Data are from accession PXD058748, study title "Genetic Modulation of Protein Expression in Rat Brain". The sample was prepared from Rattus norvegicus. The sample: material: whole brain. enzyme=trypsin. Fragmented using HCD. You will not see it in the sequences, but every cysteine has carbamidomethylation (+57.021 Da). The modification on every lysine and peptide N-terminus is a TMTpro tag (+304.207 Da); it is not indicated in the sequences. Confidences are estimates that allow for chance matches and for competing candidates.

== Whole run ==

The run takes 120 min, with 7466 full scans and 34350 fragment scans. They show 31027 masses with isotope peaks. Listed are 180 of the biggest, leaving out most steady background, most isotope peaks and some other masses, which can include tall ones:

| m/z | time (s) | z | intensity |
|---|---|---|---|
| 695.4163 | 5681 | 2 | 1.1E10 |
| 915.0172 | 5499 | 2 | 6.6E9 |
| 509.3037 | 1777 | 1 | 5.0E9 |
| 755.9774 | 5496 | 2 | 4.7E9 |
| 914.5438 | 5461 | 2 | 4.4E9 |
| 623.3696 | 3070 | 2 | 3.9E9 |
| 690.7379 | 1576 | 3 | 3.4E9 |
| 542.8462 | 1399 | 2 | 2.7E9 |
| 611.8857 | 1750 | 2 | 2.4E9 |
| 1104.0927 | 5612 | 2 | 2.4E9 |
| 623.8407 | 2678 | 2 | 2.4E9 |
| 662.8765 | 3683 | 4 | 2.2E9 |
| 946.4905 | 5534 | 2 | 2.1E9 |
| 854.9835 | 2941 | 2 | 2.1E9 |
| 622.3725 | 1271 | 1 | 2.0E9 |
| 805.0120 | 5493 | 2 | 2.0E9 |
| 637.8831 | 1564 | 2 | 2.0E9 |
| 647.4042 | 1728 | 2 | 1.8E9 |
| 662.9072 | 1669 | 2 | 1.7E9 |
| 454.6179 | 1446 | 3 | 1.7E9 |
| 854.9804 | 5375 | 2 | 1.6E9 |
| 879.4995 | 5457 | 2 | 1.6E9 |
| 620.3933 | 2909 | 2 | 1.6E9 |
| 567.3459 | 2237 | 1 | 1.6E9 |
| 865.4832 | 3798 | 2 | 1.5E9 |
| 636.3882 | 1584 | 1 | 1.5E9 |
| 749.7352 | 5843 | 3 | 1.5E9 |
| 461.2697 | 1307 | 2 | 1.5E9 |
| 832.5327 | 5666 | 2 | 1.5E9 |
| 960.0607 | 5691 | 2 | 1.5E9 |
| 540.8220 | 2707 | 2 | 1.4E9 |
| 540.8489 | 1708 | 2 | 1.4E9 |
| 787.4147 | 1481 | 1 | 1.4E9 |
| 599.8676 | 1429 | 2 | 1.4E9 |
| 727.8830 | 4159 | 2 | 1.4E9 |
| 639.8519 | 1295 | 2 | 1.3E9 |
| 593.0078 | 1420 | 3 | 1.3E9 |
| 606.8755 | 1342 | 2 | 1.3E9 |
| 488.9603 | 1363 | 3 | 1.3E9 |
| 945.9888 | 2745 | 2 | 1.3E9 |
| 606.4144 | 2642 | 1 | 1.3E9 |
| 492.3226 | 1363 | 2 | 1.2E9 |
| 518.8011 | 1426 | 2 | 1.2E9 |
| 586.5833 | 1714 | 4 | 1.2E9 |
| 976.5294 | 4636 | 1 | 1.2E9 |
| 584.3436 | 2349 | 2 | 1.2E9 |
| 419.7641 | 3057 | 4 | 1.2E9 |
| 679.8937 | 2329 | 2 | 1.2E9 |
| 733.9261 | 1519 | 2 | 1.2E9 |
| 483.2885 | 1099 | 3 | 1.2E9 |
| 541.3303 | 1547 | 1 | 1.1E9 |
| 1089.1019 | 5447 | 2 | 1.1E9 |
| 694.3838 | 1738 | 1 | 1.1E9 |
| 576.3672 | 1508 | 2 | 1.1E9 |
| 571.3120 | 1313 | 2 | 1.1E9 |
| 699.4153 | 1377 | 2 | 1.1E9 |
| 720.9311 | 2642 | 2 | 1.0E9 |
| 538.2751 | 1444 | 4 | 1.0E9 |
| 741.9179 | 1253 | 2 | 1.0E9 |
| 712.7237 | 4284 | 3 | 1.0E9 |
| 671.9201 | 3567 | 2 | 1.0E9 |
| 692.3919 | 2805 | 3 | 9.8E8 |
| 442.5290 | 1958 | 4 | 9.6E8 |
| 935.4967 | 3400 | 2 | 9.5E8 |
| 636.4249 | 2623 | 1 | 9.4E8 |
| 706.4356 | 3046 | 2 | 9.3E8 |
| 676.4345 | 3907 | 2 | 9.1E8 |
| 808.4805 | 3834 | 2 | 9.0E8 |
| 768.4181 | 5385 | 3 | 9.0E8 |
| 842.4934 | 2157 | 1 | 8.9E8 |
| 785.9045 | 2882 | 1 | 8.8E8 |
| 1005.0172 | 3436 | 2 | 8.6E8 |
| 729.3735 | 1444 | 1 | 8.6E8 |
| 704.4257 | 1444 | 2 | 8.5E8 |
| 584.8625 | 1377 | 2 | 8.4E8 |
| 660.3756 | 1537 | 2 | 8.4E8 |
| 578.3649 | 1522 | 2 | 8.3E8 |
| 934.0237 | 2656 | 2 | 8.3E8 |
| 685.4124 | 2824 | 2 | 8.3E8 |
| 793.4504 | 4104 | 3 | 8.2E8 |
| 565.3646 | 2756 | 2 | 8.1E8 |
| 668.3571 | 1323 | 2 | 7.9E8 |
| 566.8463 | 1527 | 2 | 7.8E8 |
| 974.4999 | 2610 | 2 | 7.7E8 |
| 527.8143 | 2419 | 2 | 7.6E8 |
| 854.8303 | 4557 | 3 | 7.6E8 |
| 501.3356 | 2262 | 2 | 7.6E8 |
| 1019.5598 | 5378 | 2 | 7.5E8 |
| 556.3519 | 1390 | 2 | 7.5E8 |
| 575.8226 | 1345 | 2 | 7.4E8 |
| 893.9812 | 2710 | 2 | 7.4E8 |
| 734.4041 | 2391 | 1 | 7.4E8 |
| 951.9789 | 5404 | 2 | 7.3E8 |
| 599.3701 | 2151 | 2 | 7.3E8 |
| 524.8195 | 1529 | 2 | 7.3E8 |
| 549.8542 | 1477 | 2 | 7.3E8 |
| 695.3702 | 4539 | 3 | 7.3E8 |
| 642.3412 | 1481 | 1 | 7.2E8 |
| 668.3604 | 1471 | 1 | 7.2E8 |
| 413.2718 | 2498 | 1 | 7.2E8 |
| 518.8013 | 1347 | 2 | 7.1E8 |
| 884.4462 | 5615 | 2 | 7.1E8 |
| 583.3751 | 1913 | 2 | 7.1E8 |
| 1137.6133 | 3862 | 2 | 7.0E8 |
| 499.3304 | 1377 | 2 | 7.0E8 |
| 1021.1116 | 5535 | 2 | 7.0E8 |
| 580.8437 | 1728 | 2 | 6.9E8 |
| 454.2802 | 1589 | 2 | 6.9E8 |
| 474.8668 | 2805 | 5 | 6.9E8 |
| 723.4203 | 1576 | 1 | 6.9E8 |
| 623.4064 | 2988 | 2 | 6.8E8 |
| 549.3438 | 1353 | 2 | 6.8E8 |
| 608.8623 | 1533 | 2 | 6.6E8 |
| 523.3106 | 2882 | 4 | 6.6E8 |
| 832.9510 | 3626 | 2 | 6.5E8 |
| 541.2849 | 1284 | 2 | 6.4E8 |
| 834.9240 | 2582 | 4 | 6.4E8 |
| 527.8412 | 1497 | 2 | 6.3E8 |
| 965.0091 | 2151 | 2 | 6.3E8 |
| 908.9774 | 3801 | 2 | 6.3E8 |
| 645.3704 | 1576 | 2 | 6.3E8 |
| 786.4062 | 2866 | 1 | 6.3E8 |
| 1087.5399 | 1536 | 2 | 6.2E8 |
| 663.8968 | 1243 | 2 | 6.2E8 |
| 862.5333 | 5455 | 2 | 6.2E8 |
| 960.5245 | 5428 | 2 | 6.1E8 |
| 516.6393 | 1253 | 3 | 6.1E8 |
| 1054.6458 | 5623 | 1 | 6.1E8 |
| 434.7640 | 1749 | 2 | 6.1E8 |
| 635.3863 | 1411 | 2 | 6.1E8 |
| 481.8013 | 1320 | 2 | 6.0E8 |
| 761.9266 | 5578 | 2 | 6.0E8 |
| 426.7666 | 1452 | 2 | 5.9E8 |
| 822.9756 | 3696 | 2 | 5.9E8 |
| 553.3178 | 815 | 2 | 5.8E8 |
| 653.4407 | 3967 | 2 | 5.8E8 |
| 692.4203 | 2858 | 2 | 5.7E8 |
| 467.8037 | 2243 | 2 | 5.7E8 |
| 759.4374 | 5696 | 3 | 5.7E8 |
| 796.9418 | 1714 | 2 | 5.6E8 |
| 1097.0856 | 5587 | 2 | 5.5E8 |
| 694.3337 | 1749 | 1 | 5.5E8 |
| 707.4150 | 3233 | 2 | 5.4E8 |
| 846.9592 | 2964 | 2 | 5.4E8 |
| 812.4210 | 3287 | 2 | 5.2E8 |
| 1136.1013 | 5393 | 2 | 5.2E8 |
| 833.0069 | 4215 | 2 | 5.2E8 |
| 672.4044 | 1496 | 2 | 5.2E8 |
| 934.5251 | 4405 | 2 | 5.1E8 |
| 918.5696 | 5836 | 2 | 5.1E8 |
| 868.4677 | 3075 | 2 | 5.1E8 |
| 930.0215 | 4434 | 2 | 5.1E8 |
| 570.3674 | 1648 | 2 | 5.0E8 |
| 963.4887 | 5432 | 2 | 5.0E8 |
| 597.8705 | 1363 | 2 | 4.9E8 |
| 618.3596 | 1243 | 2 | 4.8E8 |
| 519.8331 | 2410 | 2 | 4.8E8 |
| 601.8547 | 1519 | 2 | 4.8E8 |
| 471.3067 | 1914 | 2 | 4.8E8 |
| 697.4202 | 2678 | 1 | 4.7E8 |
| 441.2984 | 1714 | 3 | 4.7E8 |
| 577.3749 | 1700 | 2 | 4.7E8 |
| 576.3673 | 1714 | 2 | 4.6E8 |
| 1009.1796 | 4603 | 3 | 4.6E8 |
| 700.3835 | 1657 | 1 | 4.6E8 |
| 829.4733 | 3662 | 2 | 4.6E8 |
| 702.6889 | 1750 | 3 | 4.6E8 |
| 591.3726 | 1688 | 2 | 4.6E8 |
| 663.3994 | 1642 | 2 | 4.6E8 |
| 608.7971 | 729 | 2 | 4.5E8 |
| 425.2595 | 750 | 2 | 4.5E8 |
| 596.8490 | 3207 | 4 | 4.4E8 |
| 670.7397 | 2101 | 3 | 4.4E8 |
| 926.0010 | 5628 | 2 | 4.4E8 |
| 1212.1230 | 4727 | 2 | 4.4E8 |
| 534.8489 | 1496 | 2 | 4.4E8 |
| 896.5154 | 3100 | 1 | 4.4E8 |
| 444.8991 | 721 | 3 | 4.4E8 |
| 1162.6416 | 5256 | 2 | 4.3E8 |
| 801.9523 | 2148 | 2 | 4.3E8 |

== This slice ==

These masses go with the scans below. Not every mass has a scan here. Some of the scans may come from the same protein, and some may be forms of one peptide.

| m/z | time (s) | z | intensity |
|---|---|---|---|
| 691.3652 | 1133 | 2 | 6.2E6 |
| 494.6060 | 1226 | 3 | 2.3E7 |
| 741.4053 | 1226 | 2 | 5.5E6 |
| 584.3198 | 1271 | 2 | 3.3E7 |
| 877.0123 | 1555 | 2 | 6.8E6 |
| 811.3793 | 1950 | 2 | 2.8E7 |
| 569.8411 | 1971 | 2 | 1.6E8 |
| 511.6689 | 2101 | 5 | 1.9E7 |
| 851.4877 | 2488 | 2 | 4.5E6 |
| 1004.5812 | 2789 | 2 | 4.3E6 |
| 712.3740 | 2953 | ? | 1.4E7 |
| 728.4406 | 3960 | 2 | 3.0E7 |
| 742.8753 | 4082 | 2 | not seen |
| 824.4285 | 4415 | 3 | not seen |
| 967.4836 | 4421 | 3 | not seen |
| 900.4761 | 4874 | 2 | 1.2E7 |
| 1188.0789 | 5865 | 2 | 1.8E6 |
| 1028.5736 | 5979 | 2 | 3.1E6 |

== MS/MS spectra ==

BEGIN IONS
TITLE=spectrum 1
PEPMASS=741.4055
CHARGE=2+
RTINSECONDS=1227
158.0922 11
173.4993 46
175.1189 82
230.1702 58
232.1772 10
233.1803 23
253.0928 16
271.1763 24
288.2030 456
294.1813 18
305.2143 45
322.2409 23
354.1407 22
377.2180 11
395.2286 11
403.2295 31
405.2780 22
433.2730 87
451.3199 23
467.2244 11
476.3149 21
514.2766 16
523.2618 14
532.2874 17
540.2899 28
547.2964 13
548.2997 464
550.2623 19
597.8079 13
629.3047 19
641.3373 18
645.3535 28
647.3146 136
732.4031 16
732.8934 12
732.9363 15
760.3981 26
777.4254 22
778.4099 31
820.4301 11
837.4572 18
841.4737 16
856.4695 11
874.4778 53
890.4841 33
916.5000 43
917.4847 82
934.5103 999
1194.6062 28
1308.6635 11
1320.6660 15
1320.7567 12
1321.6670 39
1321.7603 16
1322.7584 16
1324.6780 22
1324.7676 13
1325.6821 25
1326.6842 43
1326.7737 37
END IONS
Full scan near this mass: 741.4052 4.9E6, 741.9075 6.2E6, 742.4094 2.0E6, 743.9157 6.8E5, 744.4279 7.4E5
What each peak is:
175.1189,y1
288.2030,y2
403.2295,y3
540.2899,y4
641.3373,y5
837.4572,y7
934.5103,y8
433.2730,b1
548.2997,b2
645.3535,b3
841.4737,b5
1194.6062,b8
597.8079,b8++
158.0922,y1-NH3
271.1763,y2-NH3
523.2618,y4-NH3
820.4301,y7-NH3
916.5000,y8-H2O
917.4847,y8-NH3
405.2780,a1
732.4031,precursor-H2O++
732.8934,precursor-NH3++
253.0928,internal HD
294.1813,internal PPV
354.1407,internal THD
395.2286,internal PPVT
467.2244,internal THDL
532.2874,internal PPVTH
550.2623,internal PVTHD
647.3146,internal PPVTHD
305.2143,intact tag
First choice: QDPPVTHDLR
Estimated confidence: 0.99

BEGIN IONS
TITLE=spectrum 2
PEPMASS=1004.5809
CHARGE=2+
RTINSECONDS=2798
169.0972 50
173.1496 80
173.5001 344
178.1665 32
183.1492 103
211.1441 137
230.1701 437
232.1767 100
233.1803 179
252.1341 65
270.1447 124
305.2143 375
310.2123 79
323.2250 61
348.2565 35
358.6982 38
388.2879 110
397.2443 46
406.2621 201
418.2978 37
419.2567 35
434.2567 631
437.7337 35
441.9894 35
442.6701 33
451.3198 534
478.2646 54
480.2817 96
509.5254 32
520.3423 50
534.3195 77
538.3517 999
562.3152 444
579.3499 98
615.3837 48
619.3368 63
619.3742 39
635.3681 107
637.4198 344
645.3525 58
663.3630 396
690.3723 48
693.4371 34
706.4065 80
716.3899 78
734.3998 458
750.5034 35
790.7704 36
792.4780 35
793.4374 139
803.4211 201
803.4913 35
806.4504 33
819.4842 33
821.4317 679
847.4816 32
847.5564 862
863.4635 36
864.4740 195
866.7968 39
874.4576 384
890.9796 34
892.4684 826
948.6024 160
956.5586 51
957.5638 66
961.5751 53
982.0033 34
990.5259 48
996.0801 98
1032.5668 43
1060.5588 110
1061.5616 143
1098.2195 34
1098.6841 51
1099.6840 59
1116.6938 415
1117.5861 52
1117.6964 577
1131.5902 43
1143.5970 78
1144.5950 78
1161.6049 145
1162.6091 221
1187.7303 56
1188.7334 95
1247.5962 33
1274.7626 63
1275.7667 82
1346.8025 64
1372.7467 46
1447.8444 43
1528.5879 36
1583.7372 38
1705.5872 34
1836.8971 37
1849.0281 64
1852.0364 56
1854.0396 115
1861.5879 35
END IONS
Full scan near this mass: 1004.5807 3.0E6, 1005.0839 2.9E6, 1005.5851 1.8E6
What each peak is:
451.3198,y1
538.3517,y2
637.4198,y3
750.5034,y4
847.5564,y5
948.6024,y6
1116.6938,y8
1187.7303,y9
1274.7626,y10
434.2567,b1
562.3152,b2
663.3630,b3
734.3998,b4
821.4317,b5
892.4684,b6
1060.5588,b8
1161.6049,b9
520.3423,y2-H2O
1098.6841,y8-H2O
645.3525,b3-H2O
716.3899,b4-H2O
803.4211,b5-H2O
874.4576,b6-H2O
1143.5970,b9-H2O
406.2621,a1
534.3195,a2
635.3681,a3
706.4065,a4
793.4374,a5
864.4740,a6
1032.5668,a8
169.0972,internal AP
183.1492,internal PL-CO
211.1441,internal PL
252.1341,internal PAT-H2O
270.1447,internal PAT
310.2123,internal PLV
397.2443,internal PLVS
480.2817,internal PATPL
579.3499,internal PATPLV
305.2143,intact tag
1061.5616,b8 M+1
1099.6840,y8-H2O M+1
1117.6964,y8 M+1
1144.5950,b9-H2O M+1
1275.7667,y10 M+1
First choice: EQTASAPATPLVSK
Estimated confidence: 0.99

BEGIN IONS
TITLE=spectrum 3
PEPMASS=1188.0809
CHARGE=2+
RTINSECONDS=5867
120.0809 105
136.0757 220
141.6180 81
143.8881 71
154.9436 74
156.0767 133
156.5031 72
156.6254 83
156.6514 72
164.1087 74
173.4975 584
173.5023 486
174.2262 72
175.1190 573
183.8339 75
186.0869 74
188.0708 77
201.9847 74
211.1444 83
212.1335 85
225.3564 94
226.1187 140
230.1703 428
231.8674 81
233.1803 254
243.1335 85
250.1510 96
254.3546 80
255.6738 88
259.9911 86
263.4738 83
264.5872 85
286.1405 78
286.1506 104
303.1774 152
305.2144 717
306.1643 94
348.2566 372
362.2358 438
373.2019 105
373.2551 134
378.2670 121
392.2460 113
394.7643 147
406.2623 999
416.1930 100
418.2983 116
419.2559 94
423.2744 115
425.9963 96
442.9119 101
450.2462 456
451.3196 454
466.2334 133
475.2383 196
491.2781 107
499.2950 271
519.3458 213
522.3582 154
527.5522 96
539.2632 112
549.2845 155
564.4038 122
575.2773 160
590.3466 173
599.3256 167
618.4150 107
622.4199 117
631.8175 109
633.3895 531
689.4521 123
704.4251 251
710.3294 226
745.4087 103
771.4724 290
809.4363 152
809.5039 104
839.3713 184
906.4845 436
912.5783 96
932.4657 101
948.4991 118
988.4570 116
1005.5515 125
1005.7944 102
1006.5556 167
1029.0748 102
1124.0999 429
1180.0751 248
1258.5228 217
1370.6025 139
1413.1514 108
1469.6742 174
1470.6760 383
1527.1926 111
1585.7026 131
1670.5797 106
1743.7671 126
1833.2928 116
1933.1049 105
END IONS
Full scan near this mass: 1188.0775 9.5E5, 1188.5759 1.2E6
What each peak is:
175.1190,y1
303.1774,y2
450.2462,y3
710.3294,y5
839.3713,y6
1370.6025,y11
1469.6742,y12
406.2623,b1
519.3458,b2
633.3895,b3
704.4251,b4
906.4845,b6
1005.5515,b7
286.1506,y2-NH3
378.2670,a1
120.0809,immonium F
305.2144,intact tag
First choice: TLNASDVLSAMEEMEFQR
Estimated confidence: 0.99

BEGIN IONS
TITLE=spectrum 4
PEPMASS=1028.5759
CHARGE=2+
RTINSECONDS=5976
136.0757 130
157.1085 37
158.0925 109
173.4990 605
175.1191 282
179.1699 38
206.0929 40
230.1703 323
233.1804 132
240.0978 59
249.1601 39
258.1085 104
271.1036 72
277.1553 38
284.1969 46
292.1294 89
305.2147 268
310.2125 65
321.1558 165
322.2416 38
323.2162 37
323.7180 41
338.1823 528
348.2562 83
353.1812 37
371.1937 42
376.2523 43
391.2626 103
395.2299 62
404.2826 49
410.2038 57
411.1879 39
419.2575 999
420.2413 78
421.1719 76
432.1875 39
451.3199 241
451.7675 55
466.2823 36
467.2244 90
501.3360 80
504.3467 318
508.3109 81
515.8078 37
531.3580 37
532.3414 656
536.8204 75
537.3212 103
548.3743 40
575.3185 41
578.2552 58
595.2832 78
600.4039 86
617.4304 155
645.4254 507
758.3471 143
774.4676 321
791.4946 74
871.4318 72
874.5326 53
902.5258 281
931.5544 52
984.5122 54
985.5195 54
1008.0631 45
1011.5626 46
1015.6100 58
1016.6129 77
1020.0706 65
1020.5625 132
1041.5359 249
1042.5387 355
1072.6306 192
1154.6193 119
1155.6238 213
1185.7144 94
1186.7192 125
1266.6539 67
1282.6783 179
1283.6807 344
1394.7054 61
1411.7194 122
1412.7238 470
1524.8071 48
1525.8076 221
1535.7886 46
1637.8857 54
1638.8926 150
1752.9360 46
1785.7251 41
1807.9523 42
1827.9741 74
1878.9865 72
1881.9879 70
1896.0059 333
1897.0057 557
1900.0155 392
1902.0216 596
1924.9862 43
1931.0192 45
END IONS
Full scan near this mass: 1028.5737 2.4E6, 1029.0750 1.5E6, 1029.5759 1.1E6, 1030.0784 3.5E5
What each peak is:
175.1191,y1
338.1823,y2
467.2244,y3
595.2832,y4
758.3471,y5
871.4318,y6
984.5122,y7
1041.5359,y8
1154.6193,y9
1282.6783,y10
1411.7194,y11
1524.8071,y12
1637.8857,y13
419.2575,b1
532.3414,b2
645.4254,b3
774.4676,b4
902.5258,b5
1015.6100,b6
1072.6306,b7
1185.7144,b8
157.1085,y1-H2O
158.0925,y1-NH3
321.1558,y2-NH3
578.2552,y4-NH3
1394.7054,y11-NH3
391.2626,a1
504.3467,a2
617.4304,a3
874.5326,a5
240.0978,internal EQ-H2O
249.1601,internal LY-CO
258.1085,internal EQ
277.1553,internal LY
284.1969,internal IGL
292.1294,internal YQ
353.1812,internal IEQ-H2O
371.1937,internal IEQ
421.1719,internal YQE
136.0757,immonium Y
305.2147,intact tag
985.5195,y7 M+1
1186.7192,b8 M+1
First choice: NLIEQIGLLYQEYR
Estimated confidence: 0.99

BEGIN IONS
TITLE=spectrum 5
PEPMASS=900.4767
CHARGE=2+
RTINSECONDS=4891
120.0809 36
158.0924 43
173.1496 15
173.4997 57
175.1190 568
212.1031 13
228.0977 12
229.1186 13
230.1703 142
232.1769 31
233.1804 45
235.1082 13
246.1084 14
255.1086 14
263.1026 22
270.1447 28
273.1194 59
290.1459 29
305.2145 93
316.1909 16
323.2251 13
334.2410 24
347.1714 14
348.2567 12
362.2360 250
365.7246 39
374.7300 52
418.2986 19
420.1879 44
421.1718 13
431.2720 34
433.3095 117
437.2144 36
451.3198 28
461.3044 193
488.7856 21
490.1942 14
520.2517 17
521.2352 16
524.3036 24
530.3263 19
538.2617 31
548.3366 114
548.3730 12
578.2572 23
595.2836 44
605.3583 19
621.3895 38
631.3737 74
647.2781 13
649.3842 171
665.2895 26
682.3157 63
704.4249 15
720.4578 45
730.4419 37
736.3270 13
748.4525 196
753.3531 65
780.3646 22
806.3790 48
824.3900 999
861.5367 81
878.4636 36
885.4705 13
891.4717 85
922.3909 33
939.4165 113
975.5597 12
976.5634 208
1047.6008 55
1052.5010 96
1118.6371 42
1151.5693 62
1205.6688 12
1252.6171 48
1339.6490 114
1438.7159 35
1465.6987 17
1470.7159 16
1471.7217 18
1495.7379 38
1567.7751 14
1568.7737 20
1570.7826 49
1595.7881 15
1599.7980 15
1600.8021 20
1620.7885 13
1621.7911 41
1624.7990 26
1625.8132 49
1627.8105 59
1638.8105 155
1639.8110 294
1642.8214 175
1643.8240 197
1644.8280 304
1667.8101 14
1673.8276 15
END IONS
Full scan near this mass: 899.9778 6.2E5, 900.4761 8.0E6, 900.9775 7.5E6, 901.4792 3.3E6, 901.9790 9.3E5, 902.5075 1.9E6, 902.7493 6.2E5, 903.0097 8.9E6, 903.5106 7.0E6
What each peak is:
175.1190,y1
290.1459,y2
437.2144,y3
538.2617,y4
595.2836,y5
682.3157,y6
753.3531,y7
824.3900,y8
939.4165,y9
1052.5010,y10
1151.5693,y11
1252.6171,y12
1339.6490,y13
1438.7159,y14
362.2360,b1
461.3044,b2
548.3366,b3
649.3842,b4
748.4525,b5
861.5367,b6
976.5634,b7
1047.6008,b8
1118.6371,b9
1205.6688,b10
158.0924,y1-NH3
273.1194,y2-NH3
420.1879,y3-NH3
520.2517,y4-H2O
521.2352,y4-NH3
578.2572,y5-NH3
665.2895,y6-NH3
736.3270,y7-NH3
806.3790,y8-H2O
922.3909,y9-NH3
530.3263,b3-H2O
631.3737,b4-H2O
730.4419,b5-H2O
334.2410,a1
433.3095,a2
621.3895,a4
720.4578,a5
891.4717,precursor-H2O++
228.0977,internal SGT-H2O
229.1186,internal ID
235.1082,internal FD-CO
246.1084,internal SGT
263.1026,internal FD
421.1718,internal GTFD
120.0809,immonium F
305.2145,intact tag
First choice: GVSTVIDAASGTFDR
Estimated confidence: 0.99

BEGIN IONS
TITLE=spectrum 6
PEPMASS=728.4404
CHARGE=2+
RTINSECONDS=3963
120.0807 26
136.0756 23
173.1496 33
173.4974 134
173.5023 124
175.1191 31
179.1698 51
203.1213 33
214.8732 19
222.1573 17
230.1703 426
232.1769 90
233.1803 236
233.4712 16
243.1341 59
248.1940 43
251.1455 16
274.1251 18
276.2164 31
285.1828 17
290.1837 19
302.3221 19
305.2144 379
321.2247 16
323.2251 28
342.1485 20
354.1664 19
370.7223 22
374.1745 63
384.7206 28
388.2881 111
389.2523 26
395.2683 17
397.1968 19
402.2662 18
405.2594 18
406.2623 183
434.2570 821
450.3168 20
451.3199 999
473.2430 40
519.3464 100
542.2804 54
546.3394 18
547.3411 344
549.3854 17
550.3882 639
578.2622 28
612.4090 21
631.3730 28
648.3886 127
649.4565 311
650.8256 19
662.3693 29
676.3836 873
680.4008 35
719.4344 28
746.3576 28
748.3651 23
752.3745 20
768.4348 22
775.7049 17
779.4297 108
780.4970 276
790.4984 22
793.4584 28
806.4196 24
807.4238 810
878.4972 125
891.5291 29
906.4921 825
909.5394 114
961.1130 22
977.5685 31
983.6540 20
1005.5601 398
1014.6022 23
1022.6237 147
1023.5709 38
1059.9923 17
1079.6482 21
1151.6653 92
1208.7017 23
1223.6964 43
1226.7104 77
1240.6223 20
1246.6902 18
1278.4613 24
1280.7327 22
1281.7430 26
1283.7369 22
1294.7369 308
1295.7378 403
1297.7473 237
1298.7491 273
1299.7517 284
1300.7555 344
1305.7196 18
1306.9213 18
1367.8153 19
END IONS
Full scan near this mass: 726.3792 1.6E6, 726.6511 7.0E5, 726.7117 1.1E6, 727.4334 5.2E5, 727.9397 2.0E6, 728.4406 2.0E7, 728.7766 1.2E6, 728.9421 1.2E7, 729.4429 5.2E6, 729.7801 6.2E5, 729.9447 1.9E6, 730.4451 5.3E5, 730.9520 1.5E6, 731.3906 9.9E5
What each peak is:
451.3199,y1
550.3882,y2
649.4565,y3
780.4970,y4
909.5394,y5
1022.6237,y6
434.2570,b1
547.3411,b2
676.3836,b3
807.4238,b4
906.4921,b5
1005.5601,b6
891.5291,y5-H2O
406.2623,a1
519.3464,a2
648.3886,a3
779.4297,a4
878.4972,a5
977.5685,a6
719.4344,precursor-H2O++
243.1341,internal LE
374.1745,internal LEM
473.2430,internal LEMV
305.2144,intact tag
First choice: ELEMVVK
Estimated confidence: 0.99

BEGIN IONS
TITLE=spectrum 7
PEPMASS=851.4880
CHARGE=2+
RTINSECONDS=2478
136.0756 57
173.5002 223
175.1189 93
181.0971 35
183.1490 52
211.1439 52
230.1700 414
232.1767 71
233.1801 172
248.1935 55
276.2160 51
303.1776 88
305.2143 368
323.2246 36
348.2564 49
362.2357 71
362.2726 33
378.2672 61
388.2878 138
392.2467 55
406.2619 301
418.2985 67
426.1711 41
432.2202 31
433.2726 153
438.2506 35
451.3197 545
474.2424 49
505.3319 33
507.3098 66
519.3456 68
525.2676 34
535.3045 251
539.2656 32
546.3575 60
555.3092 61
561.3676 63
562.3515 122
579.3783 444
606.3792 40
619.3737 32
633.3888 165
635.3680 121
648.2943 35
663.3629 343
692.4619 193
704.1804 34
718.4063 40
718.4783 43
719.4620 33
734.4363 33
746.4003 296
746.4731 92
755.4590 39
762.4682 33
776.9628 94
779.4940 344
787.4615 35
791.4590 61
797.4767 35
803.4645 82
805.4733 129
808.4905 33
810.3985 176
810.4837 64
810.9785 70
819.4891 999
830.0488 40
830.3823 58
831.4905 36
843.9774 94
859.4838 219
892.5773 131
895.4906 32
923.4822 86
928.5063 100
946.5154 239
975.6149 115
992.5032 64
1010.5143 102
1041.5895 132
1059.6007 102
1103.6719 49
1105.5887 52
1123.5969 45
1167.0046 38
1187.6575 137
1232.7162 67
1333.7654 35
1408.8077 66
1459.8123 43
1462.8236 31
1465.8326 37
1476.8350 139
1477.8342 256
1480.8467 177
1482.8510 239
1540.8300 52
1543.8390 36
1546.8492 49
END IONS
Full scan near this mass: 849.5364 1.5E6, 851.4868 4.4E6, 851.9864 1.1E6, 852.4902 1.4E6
What each peak is:
451.3197,y1
579.3783,y2
692.4619,y3
779.4940,y4
892.5773,y5
406.2619,b1
535.3045,b2
663.3629,b3
810.3985,b4
923.4822,b5
1010.5143,b6
1123.5969,b7
561.3676,y2-H2O
562.3515,y2-NH3
762.4682,y4-NH3
975.6149,y6-CH4SO
1103.6719,y7-CH4SO
1232.7162,y8-CH4SO
746.4003,b4-CH4SO
859.4838,b5-CH4SO
946.5154,b6-CH4SO
992.5032,b6-H2O
1059.6007,b7-CH4SO
1105.5887,b7-H2O
1187.6575,b8-CH4SO
378.2672,a1
507.3098,a2
635.3680,a3
895.4906,a5
819.4891,precursor-CH4SO++
305.2143,intact tag
First choice: TEQM(ox)ISIQK
Estimated confidence: 0.99

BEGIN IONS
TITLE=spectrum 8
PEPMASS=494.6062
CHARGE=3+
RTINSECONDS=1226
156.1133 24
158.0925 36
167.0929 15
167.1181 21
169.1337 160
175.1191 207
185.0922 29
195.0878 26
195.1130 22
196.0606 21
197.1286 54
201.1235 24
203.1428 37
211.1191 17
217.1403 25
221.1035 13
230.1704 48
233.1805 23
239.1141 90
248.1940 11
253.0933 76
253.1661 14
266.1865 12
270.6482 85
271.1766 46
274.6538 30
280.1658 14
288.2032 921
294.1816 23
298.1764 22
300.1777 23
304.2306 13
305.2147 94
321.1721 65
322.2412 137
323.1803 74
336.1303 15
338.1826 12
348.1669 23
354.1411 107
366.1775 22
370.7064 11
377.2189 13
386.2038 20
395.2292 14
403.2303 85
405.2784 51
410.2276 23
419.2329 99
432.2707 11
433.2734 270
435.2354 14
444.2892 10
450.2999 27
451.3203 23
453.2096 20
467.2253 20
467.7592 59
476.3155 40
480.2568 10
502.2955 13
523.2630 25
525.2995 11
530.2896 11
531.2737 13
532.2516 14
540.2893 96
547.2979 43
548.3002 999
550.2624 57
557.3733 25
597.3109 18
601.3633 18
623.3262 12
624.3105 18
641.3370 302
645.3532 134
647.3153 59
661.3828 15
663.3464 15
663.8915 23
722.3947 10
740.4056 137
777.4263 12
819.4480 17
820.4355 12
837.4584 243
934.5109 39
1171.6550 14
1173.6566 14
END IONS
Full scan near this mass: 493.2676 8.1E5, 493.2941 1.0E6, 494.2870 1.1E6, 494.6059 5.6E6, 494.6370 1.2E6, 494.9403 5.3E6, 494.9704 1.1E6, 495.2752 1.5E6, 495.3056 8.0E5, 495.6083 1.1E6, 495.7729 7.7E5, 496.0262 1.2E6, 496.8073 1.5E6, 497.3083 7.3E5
The same neutral mass as scan 1, at another charge and at about the same time. Shared peaks include that scan's b3, y1, y2, y3, y4, y5, y7 and y8.
What each peak is:
175.1191,y1
288.2032,y2
403.2303,y3
540.2893,y4
270.6482,y4++
641.3370,y5
321.1721,y5++
740.4056,y6
370.7064,y6++
837.4584,y7
419.2329,y7++
934.5109,y8
467.7592,y8++
433.2734,b1
548.3002,b2
645.3532,b3
158.0925,y1-NH3
271.1766,y2-NH3
386.2038,y3-NH3
523.2630,y4-NH3
623.3262,y5-H2O
624.3105,y5-NH3
722.3947,y6-H2O
819.4480,y7-H2O
820.4355,y7-NH3
410.2276,y7-H2O++
530.2896,b2-H2O
531.2737,b2-NH3
405.2784,a1
167.1181,internal PP-CO
169.1337,internal PV-CO
195.1130,internal PP
197.1286,internal PV
201.1235,internal VT
211.1191,internal TH-CO
221.1035,internal TH-H2O
239.1141,internal TH
253.0933,internal HD
280.1658,internal PVT-H2O
294.1816,internal PPV
298.1764,internal PVT
336.1303,internal THD-H2O
338.1826,internal VTH
354.1411,internal THD
366.1775,internal HDL
395.2292,internal PPVT
435.2354,internal PVTH
453.2096,internal VTHD
467.2253,internal THDL
550.2624,internal PVTHD
647.3153,internal PPVTHD
663.3464,internal PVTHDL
305.2147,intact tag
First choice: QDPPVTHDLR
Estimated confidence: 0.99

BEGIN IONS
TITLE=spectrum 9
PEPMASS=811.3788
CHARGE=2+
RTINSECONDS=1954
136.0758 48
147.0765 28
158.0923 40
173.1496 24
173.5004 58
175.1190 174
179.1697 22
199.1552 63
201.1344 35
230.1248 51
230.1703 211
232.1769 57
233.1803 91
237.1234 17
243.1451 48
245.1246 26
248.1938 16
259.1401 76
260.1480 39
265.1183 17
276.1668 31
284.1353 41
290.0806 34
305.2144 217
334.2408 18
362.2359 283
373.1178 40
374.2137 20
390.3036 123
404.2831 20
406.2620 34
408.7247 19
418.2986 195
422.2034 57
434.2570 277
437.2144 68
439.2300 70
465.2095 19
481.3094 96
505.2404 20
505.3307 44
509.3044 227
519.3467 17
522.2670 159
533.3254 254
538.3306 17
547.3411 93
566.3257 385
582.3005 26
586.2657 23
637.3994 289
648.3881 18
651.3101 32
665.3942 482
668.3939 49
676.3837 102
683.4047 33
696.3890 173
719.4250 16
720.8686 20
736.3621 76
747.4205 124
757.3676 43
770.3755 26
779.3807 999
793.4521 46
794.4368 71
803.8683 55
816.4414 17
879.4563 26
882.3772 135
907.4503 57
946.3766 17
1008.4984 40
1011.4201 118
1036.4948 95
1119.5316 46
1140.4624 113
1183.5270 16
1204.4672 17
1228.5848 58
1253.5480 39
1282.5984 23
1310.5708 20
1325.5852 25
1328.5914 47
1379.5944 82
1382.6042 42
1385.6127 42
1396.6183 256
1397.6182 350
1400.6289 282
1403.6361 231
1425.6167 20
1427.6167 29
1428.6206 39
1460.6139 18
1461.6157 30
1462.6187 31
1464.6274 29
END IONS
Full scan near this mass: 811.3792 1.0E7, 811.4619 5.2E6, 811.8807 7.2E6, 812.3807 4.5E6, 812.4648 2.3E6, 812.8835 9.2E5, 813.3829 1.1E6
What each peak is:
175.1190,y1
276.1668,y2
439.2300,y3
586.2657,y4
946.3766,y7
1204.4672,y9
418.2986,b1
547.3411,b2
676.3837,b3
747.4205,b4
907.4503,b5
1036.4948,b6
1183.5270,b7
158.0923,y1-NH3
259.1401,y2-NH3
422.2034,y3-NH3
522.2670,y4-CH4SO
651.3101,y5-CH4SO
882.3772,y7-CH4SO
1011.4201,y8-CH4SO
1140.4624,y9-CH4SO
1119.5316,b7-CH4SO
1282.5984,b8-CH4SO
1328.5914,b8-H2O
390.3036,a1
519.3467,a2
648.3881,a3
719.4250,a4
879.4563,a5
1008.4984,a6
779.3807,precursor-CH4SO++
136.0758,immonium Y
305.2144,intact tag
First choice: IEEACEM(ox)YTR
Estimated confidence: 0.99

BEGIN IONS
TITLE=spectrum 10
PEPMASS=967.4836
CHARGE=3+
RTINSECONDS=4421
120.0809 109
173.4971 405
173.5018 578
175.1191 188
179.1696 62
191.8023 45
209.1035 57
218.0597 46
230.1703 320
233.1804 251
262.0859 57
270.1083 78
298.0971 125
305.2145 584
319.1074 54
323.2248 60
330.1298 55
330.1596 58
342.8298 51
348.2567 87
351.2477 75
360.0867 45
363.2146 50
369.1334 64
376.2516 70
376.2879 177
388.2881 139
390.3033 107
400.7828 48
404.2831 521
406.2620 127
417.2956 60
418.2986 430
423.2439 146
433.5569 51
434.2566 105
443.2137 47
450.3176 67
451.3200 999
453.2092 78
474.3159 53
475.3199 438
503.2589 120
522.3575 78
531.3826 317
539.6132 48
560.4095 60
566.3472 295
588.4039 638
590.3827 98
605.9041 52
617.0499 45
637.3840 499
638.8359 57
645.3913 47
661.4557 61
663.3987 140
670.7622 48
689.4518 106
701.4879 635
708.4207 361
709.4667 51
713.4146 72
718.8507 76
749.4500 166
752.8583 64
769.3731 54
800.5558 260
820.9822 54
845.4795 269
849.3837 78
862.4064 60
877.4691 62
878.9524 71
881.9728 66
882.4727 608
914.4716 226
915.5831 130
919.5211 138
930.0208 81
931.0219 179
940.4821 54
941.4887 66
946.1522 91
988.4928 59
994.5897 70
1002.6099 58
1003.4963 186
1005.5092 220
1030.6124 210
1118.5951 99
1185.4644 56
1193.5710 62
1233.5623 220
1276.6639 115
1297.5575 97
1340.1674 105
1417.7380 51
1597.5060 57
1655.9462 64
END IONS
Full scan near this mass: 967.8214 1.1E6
What each peak is:
451.3200,y1
566.3472,y2
637.3840,y3
708.4207,y4
845.4795,y5
423.2439,y5++
1005.5092,y6
503.2589,y6++
1118.5951,y7
1276.6639,y9
638.8359,y9++
718.8507,y10++
769.3731,y11++
862.4064,y13++
404.2831,b1
475.3199,b2
588.4039,b3
701.4879,b4
800.5558,b5
915.5831,b6
1030.6124,b7
988.4928,y6-NH3
376.2879,a1
560.4095,a3
1002.6099,a7
946.1522,precursor-CH4SO+++
209.1035,internal HA
218.0597,internal CG
262.0859,internal TC
298.0971,internal CH
319.1074,internal TCG
330.1298,internal VDD
369.1334,internal CHA
443.2137,internal LVDD
305.2145,intact tag
First choice: VAILVDDM(ox)ADTCGTICHAADK
Estimated confidence: 0.99

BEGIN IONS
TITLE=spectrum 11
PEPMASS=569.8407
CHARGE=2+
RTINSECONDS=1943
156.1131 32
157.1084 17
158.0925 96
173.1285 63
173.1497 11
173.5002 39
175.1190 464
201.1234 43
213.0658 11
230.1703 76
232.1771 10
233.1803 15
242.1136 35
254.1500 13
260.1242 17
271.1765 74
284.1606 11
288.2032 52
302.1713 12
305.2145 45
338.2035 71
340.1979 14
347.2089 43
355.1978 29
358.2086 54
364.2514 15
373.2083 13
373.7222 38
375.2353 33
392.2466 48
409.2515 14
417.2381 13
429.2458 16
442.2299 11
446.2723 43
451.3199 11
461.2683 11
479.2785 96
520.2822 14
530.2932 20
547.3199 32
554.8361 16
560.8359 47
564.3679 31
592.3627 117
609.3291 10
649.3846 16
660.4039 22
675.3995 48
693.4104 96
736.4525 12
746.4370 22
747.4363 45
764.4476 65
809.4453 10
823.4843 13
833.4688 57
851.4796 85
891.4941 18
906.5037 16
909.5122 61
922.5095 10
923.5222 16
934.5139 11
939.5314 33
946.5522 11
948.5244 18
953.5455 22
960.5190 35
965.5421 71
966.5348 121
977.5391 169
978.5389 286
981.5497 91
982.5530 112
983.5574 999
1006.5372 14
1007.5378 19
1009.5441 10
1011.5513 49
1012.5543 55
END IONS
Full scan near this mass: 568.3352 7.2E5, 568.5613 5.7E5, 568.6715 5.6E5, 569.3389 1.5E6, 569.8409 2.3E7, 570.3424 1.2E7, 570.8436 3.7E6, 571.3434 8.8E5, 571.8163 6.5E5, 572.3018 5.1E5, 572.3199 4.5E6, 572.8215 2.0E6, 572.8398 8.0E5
What each peak is:
175.1190,y1
288.2032,y2
446.2723,y4
547.3199,y5
660.4039,y6
747.4363,y7
392.2466,b1
479.2785,b2
592.3627,b3
693.4104,b4
851.4796,b6
157.1084,y1-H2O
158.0925,y1-NH3
271.1765,y2-NH3
429.2458,y4-NH3
530.2932,y5-NH3
461.2683,b2-H2O
675.3995,b4-H2O
833.4688,b6-H2O
946.5522,b7-H2O
364.2514,a1
564.3679,a3
823.4843,a6
560.8359,precursor-H2O++
242.1136,internal TGT-H2O
260.1242,internal TGT
284.1606,internal SIT-H2O
302.1713,internal SIT
373.2083,internal ITGT
305.2145,intact tag
First choice: SSITGTLR
Estimated confidence: 0.45
Close rivals: SSTIGTLR (confidence 0.25); something else (confidence 0.30)
Two adjacent residues could be the other way round.

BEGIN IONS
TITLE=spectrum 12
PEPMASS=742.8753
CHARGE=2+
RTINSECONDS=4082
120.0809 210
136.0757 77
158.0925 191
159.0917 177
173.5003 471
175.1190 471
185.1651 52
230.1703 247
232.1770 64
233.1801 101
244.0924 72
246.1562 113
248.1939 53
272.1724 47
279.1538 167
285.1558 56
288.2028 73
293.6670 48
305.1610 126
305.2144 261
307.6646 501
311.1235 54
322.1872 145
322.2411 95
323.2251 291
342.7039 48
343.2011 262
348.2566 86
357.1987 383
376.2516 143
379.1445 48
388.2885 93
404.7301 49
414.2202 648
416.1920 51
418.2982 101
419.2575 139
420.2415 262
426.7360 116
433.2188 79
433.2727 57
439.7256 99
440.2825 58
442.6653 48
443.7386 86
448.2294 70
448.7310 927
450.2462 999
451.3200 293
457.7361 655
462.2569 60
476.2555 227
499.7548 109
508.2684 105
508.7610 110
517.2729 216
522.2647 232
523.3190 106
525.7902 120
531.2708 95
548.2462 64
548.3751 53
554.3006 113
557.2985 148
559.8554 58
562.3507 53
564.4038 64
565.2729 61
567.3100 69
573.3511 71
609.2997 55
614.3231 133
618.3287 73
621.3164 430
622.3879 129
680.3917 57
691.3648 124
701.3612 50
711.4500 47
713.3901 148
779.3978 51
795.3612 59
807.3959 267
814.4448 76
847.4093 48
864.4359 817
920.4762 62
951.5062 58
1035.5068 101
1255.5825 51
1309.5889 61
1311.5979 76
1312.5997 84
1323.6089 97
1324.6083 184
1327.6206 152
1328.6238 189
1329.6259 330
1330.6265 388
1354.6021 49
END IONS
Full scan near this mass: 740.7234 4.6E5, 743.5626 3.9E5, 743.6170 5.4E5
What each peak is:
175.1190,y1
322.1872,y2
450.2462,y3
565.2729,y4
864.4359,y6
419.2575,b1
621.3164,b3
807.3959,b4
920.4762,b5
1035.5068,b6
158.0925,y1-NH3
305.1610,y2-NH3
433.2188,y3-NH3
548.2462,y4-NH3
847.4093,y6-NH3
779.3978,a4
120.0809,immonium F
159.0917,immonium W
305.2144,intact tag
First choice: NSDWIDQFR
Estimated confidence: 0.99

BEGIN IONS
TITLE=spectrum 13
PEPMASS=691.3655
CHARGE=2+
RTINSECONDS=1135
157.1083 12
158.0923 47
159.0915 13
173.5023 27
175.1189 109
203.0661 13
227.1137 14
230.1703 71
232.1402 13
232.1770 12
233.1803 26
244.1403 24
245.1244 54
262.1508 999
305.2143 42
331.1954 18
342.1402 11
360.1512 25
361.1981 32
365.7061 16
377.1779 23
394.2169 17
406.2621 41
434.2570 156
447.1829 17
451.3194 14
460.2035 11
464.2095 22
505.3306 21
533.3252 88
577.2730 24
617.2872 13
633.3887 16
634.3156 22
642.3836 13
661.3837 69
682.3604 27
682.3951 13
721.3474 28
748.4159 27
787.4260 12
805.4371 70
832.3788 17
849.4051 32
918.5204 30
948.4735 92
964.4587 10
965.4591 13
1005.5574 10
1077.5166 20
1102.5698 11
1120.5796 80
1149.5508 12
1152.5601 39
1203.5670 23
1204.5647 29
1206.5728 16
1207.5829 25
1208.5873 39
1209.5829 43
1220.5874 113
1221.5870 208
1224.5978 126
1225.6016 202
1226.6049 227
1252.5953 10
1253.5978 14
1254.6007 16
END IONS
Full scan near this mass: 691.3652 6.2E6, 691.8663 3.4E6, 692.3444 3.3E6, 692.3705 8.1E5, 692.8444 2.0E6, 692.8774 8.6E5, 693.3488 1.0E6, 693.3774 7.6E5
What each peak is:
175.1189,y1
262.1508,y2
377.1779,y3
464.2095,y4
634.3156,y6
721.3474,y7
849.4051,y8
948.4735,y9
434.2570,b1
533.3252,b2
661.3837,b3
748.4159,b4
805.4371,b5
918.5204,b6
1005.5574,b7
1120.5796,b8
157.1083,y1-H2O
158.0923,y1-NH3
244.1403,y2-H2O
245.1244,y2-NH3
360.1512,y3-NH3
447.1829,y4-NH3
617.2872,y6-NH3
832.3788,y8-NH3
787.4260,b5-H2O
1102.5698,b8-H2O
406.2621,a1
505.3306,a2
633.3887,a3
682.3604,precursor-H2O++
203.0661,internal SD
305.2143,intact tag
First choice: EVQSGLSDSR
Estimated confidence: 0.99

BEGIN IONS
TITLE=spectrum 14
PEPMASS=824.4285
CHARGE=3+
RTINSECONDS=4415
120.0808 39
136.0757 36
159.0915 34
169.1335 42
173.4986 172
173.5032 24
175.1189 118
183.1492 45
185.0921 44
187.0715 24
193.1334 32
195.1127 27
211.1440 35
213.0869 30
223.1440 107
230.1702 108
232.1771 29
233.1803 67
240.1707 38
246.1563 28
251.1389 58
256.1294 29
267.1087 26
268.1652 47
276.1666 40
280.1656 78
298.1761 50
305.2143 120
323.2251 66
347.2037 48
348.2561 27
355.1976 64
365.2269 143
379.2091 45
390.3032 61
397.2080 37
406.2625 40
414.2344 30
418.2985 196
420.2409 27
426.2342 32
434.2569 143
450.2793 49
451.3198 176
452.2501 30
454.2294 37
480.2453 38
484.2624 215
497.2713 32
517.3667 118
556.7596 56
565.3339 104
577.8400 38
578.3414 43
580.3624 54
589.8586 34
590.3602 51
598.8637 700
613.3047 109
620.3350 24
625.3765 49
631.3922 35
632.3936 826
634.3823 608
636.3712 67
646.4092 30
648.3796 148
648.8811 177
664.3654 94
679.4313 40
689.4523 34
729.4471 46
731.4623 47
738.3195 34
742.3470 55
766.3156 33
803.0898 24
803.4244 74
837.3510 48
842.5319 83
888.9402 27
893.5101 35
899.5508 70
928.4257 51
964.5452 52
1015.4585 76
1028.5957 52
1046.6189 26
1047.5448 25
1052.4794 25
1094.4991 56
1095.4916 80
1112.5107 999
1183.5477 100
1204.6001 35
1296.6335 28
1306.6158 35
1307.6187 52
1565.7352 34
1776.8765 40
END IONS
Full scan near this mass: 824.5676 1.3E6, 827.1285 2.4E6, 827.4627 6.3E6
What each peak is:
175.1189,y1
276.1666,y2
347.2037,y3
484.2624,y4
613.3047,y5
742.3470,y6
928.4257,y7
1015.4585,y8
1112.5107,y9
556.7596,y9++
1183.5477,y10
1296.6335,y11
418.2985,b1
517.3667,b2
632.3936,b3
729.4471,b4
842.5319,b5
899.5508,b6
1028.5957,b7
1094.4991,y9-H2O
1095.4916,y9-NH3
1565.7352,y14-CH4SO
390.3032,a1
803.0898,precursor-CH4SO+++
256.1294,internal APS
268.1652,internal PLG
397.2080,internal PLGE
766.3156,internal PSWEEH
159.0915,immonium W
305.2143,intact tag
First choice: LVDPLGEM(ox)LAPSWEEHATR
Estimated confidence: 0.90

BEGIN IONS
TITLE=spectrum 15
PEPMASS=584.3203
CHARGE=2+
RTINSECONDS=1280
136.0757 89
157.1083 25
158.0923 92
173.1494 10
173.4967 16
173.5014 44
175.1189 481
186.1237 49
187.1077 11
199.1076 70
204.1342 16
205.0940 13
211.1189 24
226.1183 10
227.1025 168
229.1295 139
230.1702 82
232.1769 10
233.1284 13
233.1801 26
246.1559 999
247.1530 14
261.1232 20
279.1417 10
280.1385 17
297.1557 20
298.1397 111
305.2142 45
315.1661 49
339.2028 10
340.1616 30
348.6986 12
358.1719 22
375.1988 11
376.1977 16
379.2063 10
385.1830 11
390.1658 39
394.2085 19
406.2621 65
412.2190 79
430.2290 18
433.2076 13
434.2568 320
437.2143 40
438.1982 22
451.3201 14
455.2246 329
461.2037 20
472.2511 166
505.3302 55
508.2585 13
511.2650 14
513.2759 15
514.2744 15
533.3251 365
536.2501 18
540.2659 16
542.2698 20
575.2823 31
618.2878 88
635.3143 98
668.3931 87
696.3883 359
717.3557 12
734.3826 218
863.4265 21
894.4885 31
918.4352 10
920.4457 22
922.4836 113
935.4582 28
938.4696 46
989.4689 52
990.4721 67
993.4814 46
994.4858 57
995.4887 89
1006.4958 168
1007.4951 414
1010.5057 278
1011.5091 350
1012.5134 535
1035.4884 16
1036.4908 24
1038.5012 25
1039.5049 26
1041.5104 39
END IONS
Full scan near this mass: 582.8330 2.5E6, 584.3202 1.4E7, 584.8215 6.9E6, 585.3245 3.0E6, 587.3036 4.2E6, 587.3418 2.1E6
What each peak is:
175.1189,y1
246.1559,y2
375.1988,y3
472.2511,y4
635.3143,y5
734.3826,y6
434.2568,b1
533.3251,b2
696.3883,b3
922.4836,b5
157.1083,y1-H2O
158.0923,y1-NH3
229.1295,y2-NH3
358.1719,y3-NH3
455.2246,y4-NH3
618.2878,y5-NH3
717.3557,y6-NH3
406.2621,a1
505.3302,a2
668.3931,a3
894.4885,a5
199.1076,internal PE-CO
227.1025,internal PE
233.1284,internal YP-CO
261.1232,internal YP
298.1397,internal PEA
390.1658,internal YPE
461.2037,internal YPEA
136.0757,immonium Y
305.2142,intact tag
First choice: EVYPEAR
Estimated confidence: 0.98

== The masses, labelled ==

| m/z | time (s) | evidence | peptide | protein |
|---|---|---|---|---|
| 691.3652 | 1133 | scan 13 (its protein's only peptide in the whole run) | EVQSGLSDSR | Dync2h1 (rests on one peptide) |
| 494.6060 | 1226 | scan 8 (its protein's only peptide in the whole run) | QDPPVTHDLR | DnaJ (Hsp40) homolog, subfamily B, member 1 (Predicted), isoform CRA_a (A6IYD8) (rests on one peptide) |
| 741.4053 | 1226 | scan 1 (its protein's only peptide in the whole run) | QDPPVTHDLR | DnaJ (Hsp40) homolog, subfamily B, member 1 (Predicted), isoform CRA_a (A6IYD8) (rests on one peptide) |
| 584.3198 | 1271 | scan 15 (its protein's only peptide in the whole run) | EVYPEAR | Sap18 (rests on one peptide) |
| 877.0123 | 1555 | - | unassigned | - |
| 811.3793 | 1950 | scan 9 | IEEACEM(ox)YTR | Napb |
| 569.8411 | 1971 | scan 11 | SSITGTLR (only a guess) | - |
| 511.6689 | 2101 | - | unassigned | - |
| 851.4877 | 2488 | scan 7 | TEQM(ox)ISIQK | Ngef |
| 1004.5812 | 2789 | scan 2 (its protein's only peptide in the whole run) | EQTASAPATPLVSK | Cobll1 (rests on one peptide) |
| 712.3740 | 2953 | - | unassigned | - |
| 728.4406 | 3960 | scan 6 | ELEMVVK | Ngef |
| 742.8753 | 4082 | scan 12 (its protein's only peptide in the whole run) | NSDWIDQFR | Mapk8ip1 (rests on one peptide) |
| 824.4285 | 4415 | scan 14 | LVDPLGEM(ox)LAPSWEEHATR | Pgm3 |
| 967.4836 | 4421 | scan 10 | VAILVDDM(ox)ADTCGTICHAADK | Prps1 (or a close relative) |
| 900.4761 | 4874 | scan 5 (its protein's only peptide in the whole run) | GVSTVIDAASGTFDR | Bcas3 (rests on one peptide) |
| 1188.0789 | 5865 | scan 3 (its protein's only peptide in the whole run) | TLNASDVLSAMEEMEFQR | Pole3 (rests on one peptide) |
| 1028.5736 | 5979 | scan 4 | NLIEQIGLLYQEYR | Ngef |

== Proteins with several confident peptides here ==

- Scans 4, 6 and 7: 3 peptides of Ephexin-1 (Ngef, Q5BKC9). These scans cover residues 163-176, 437-443 and 455-463 of its 701 residues.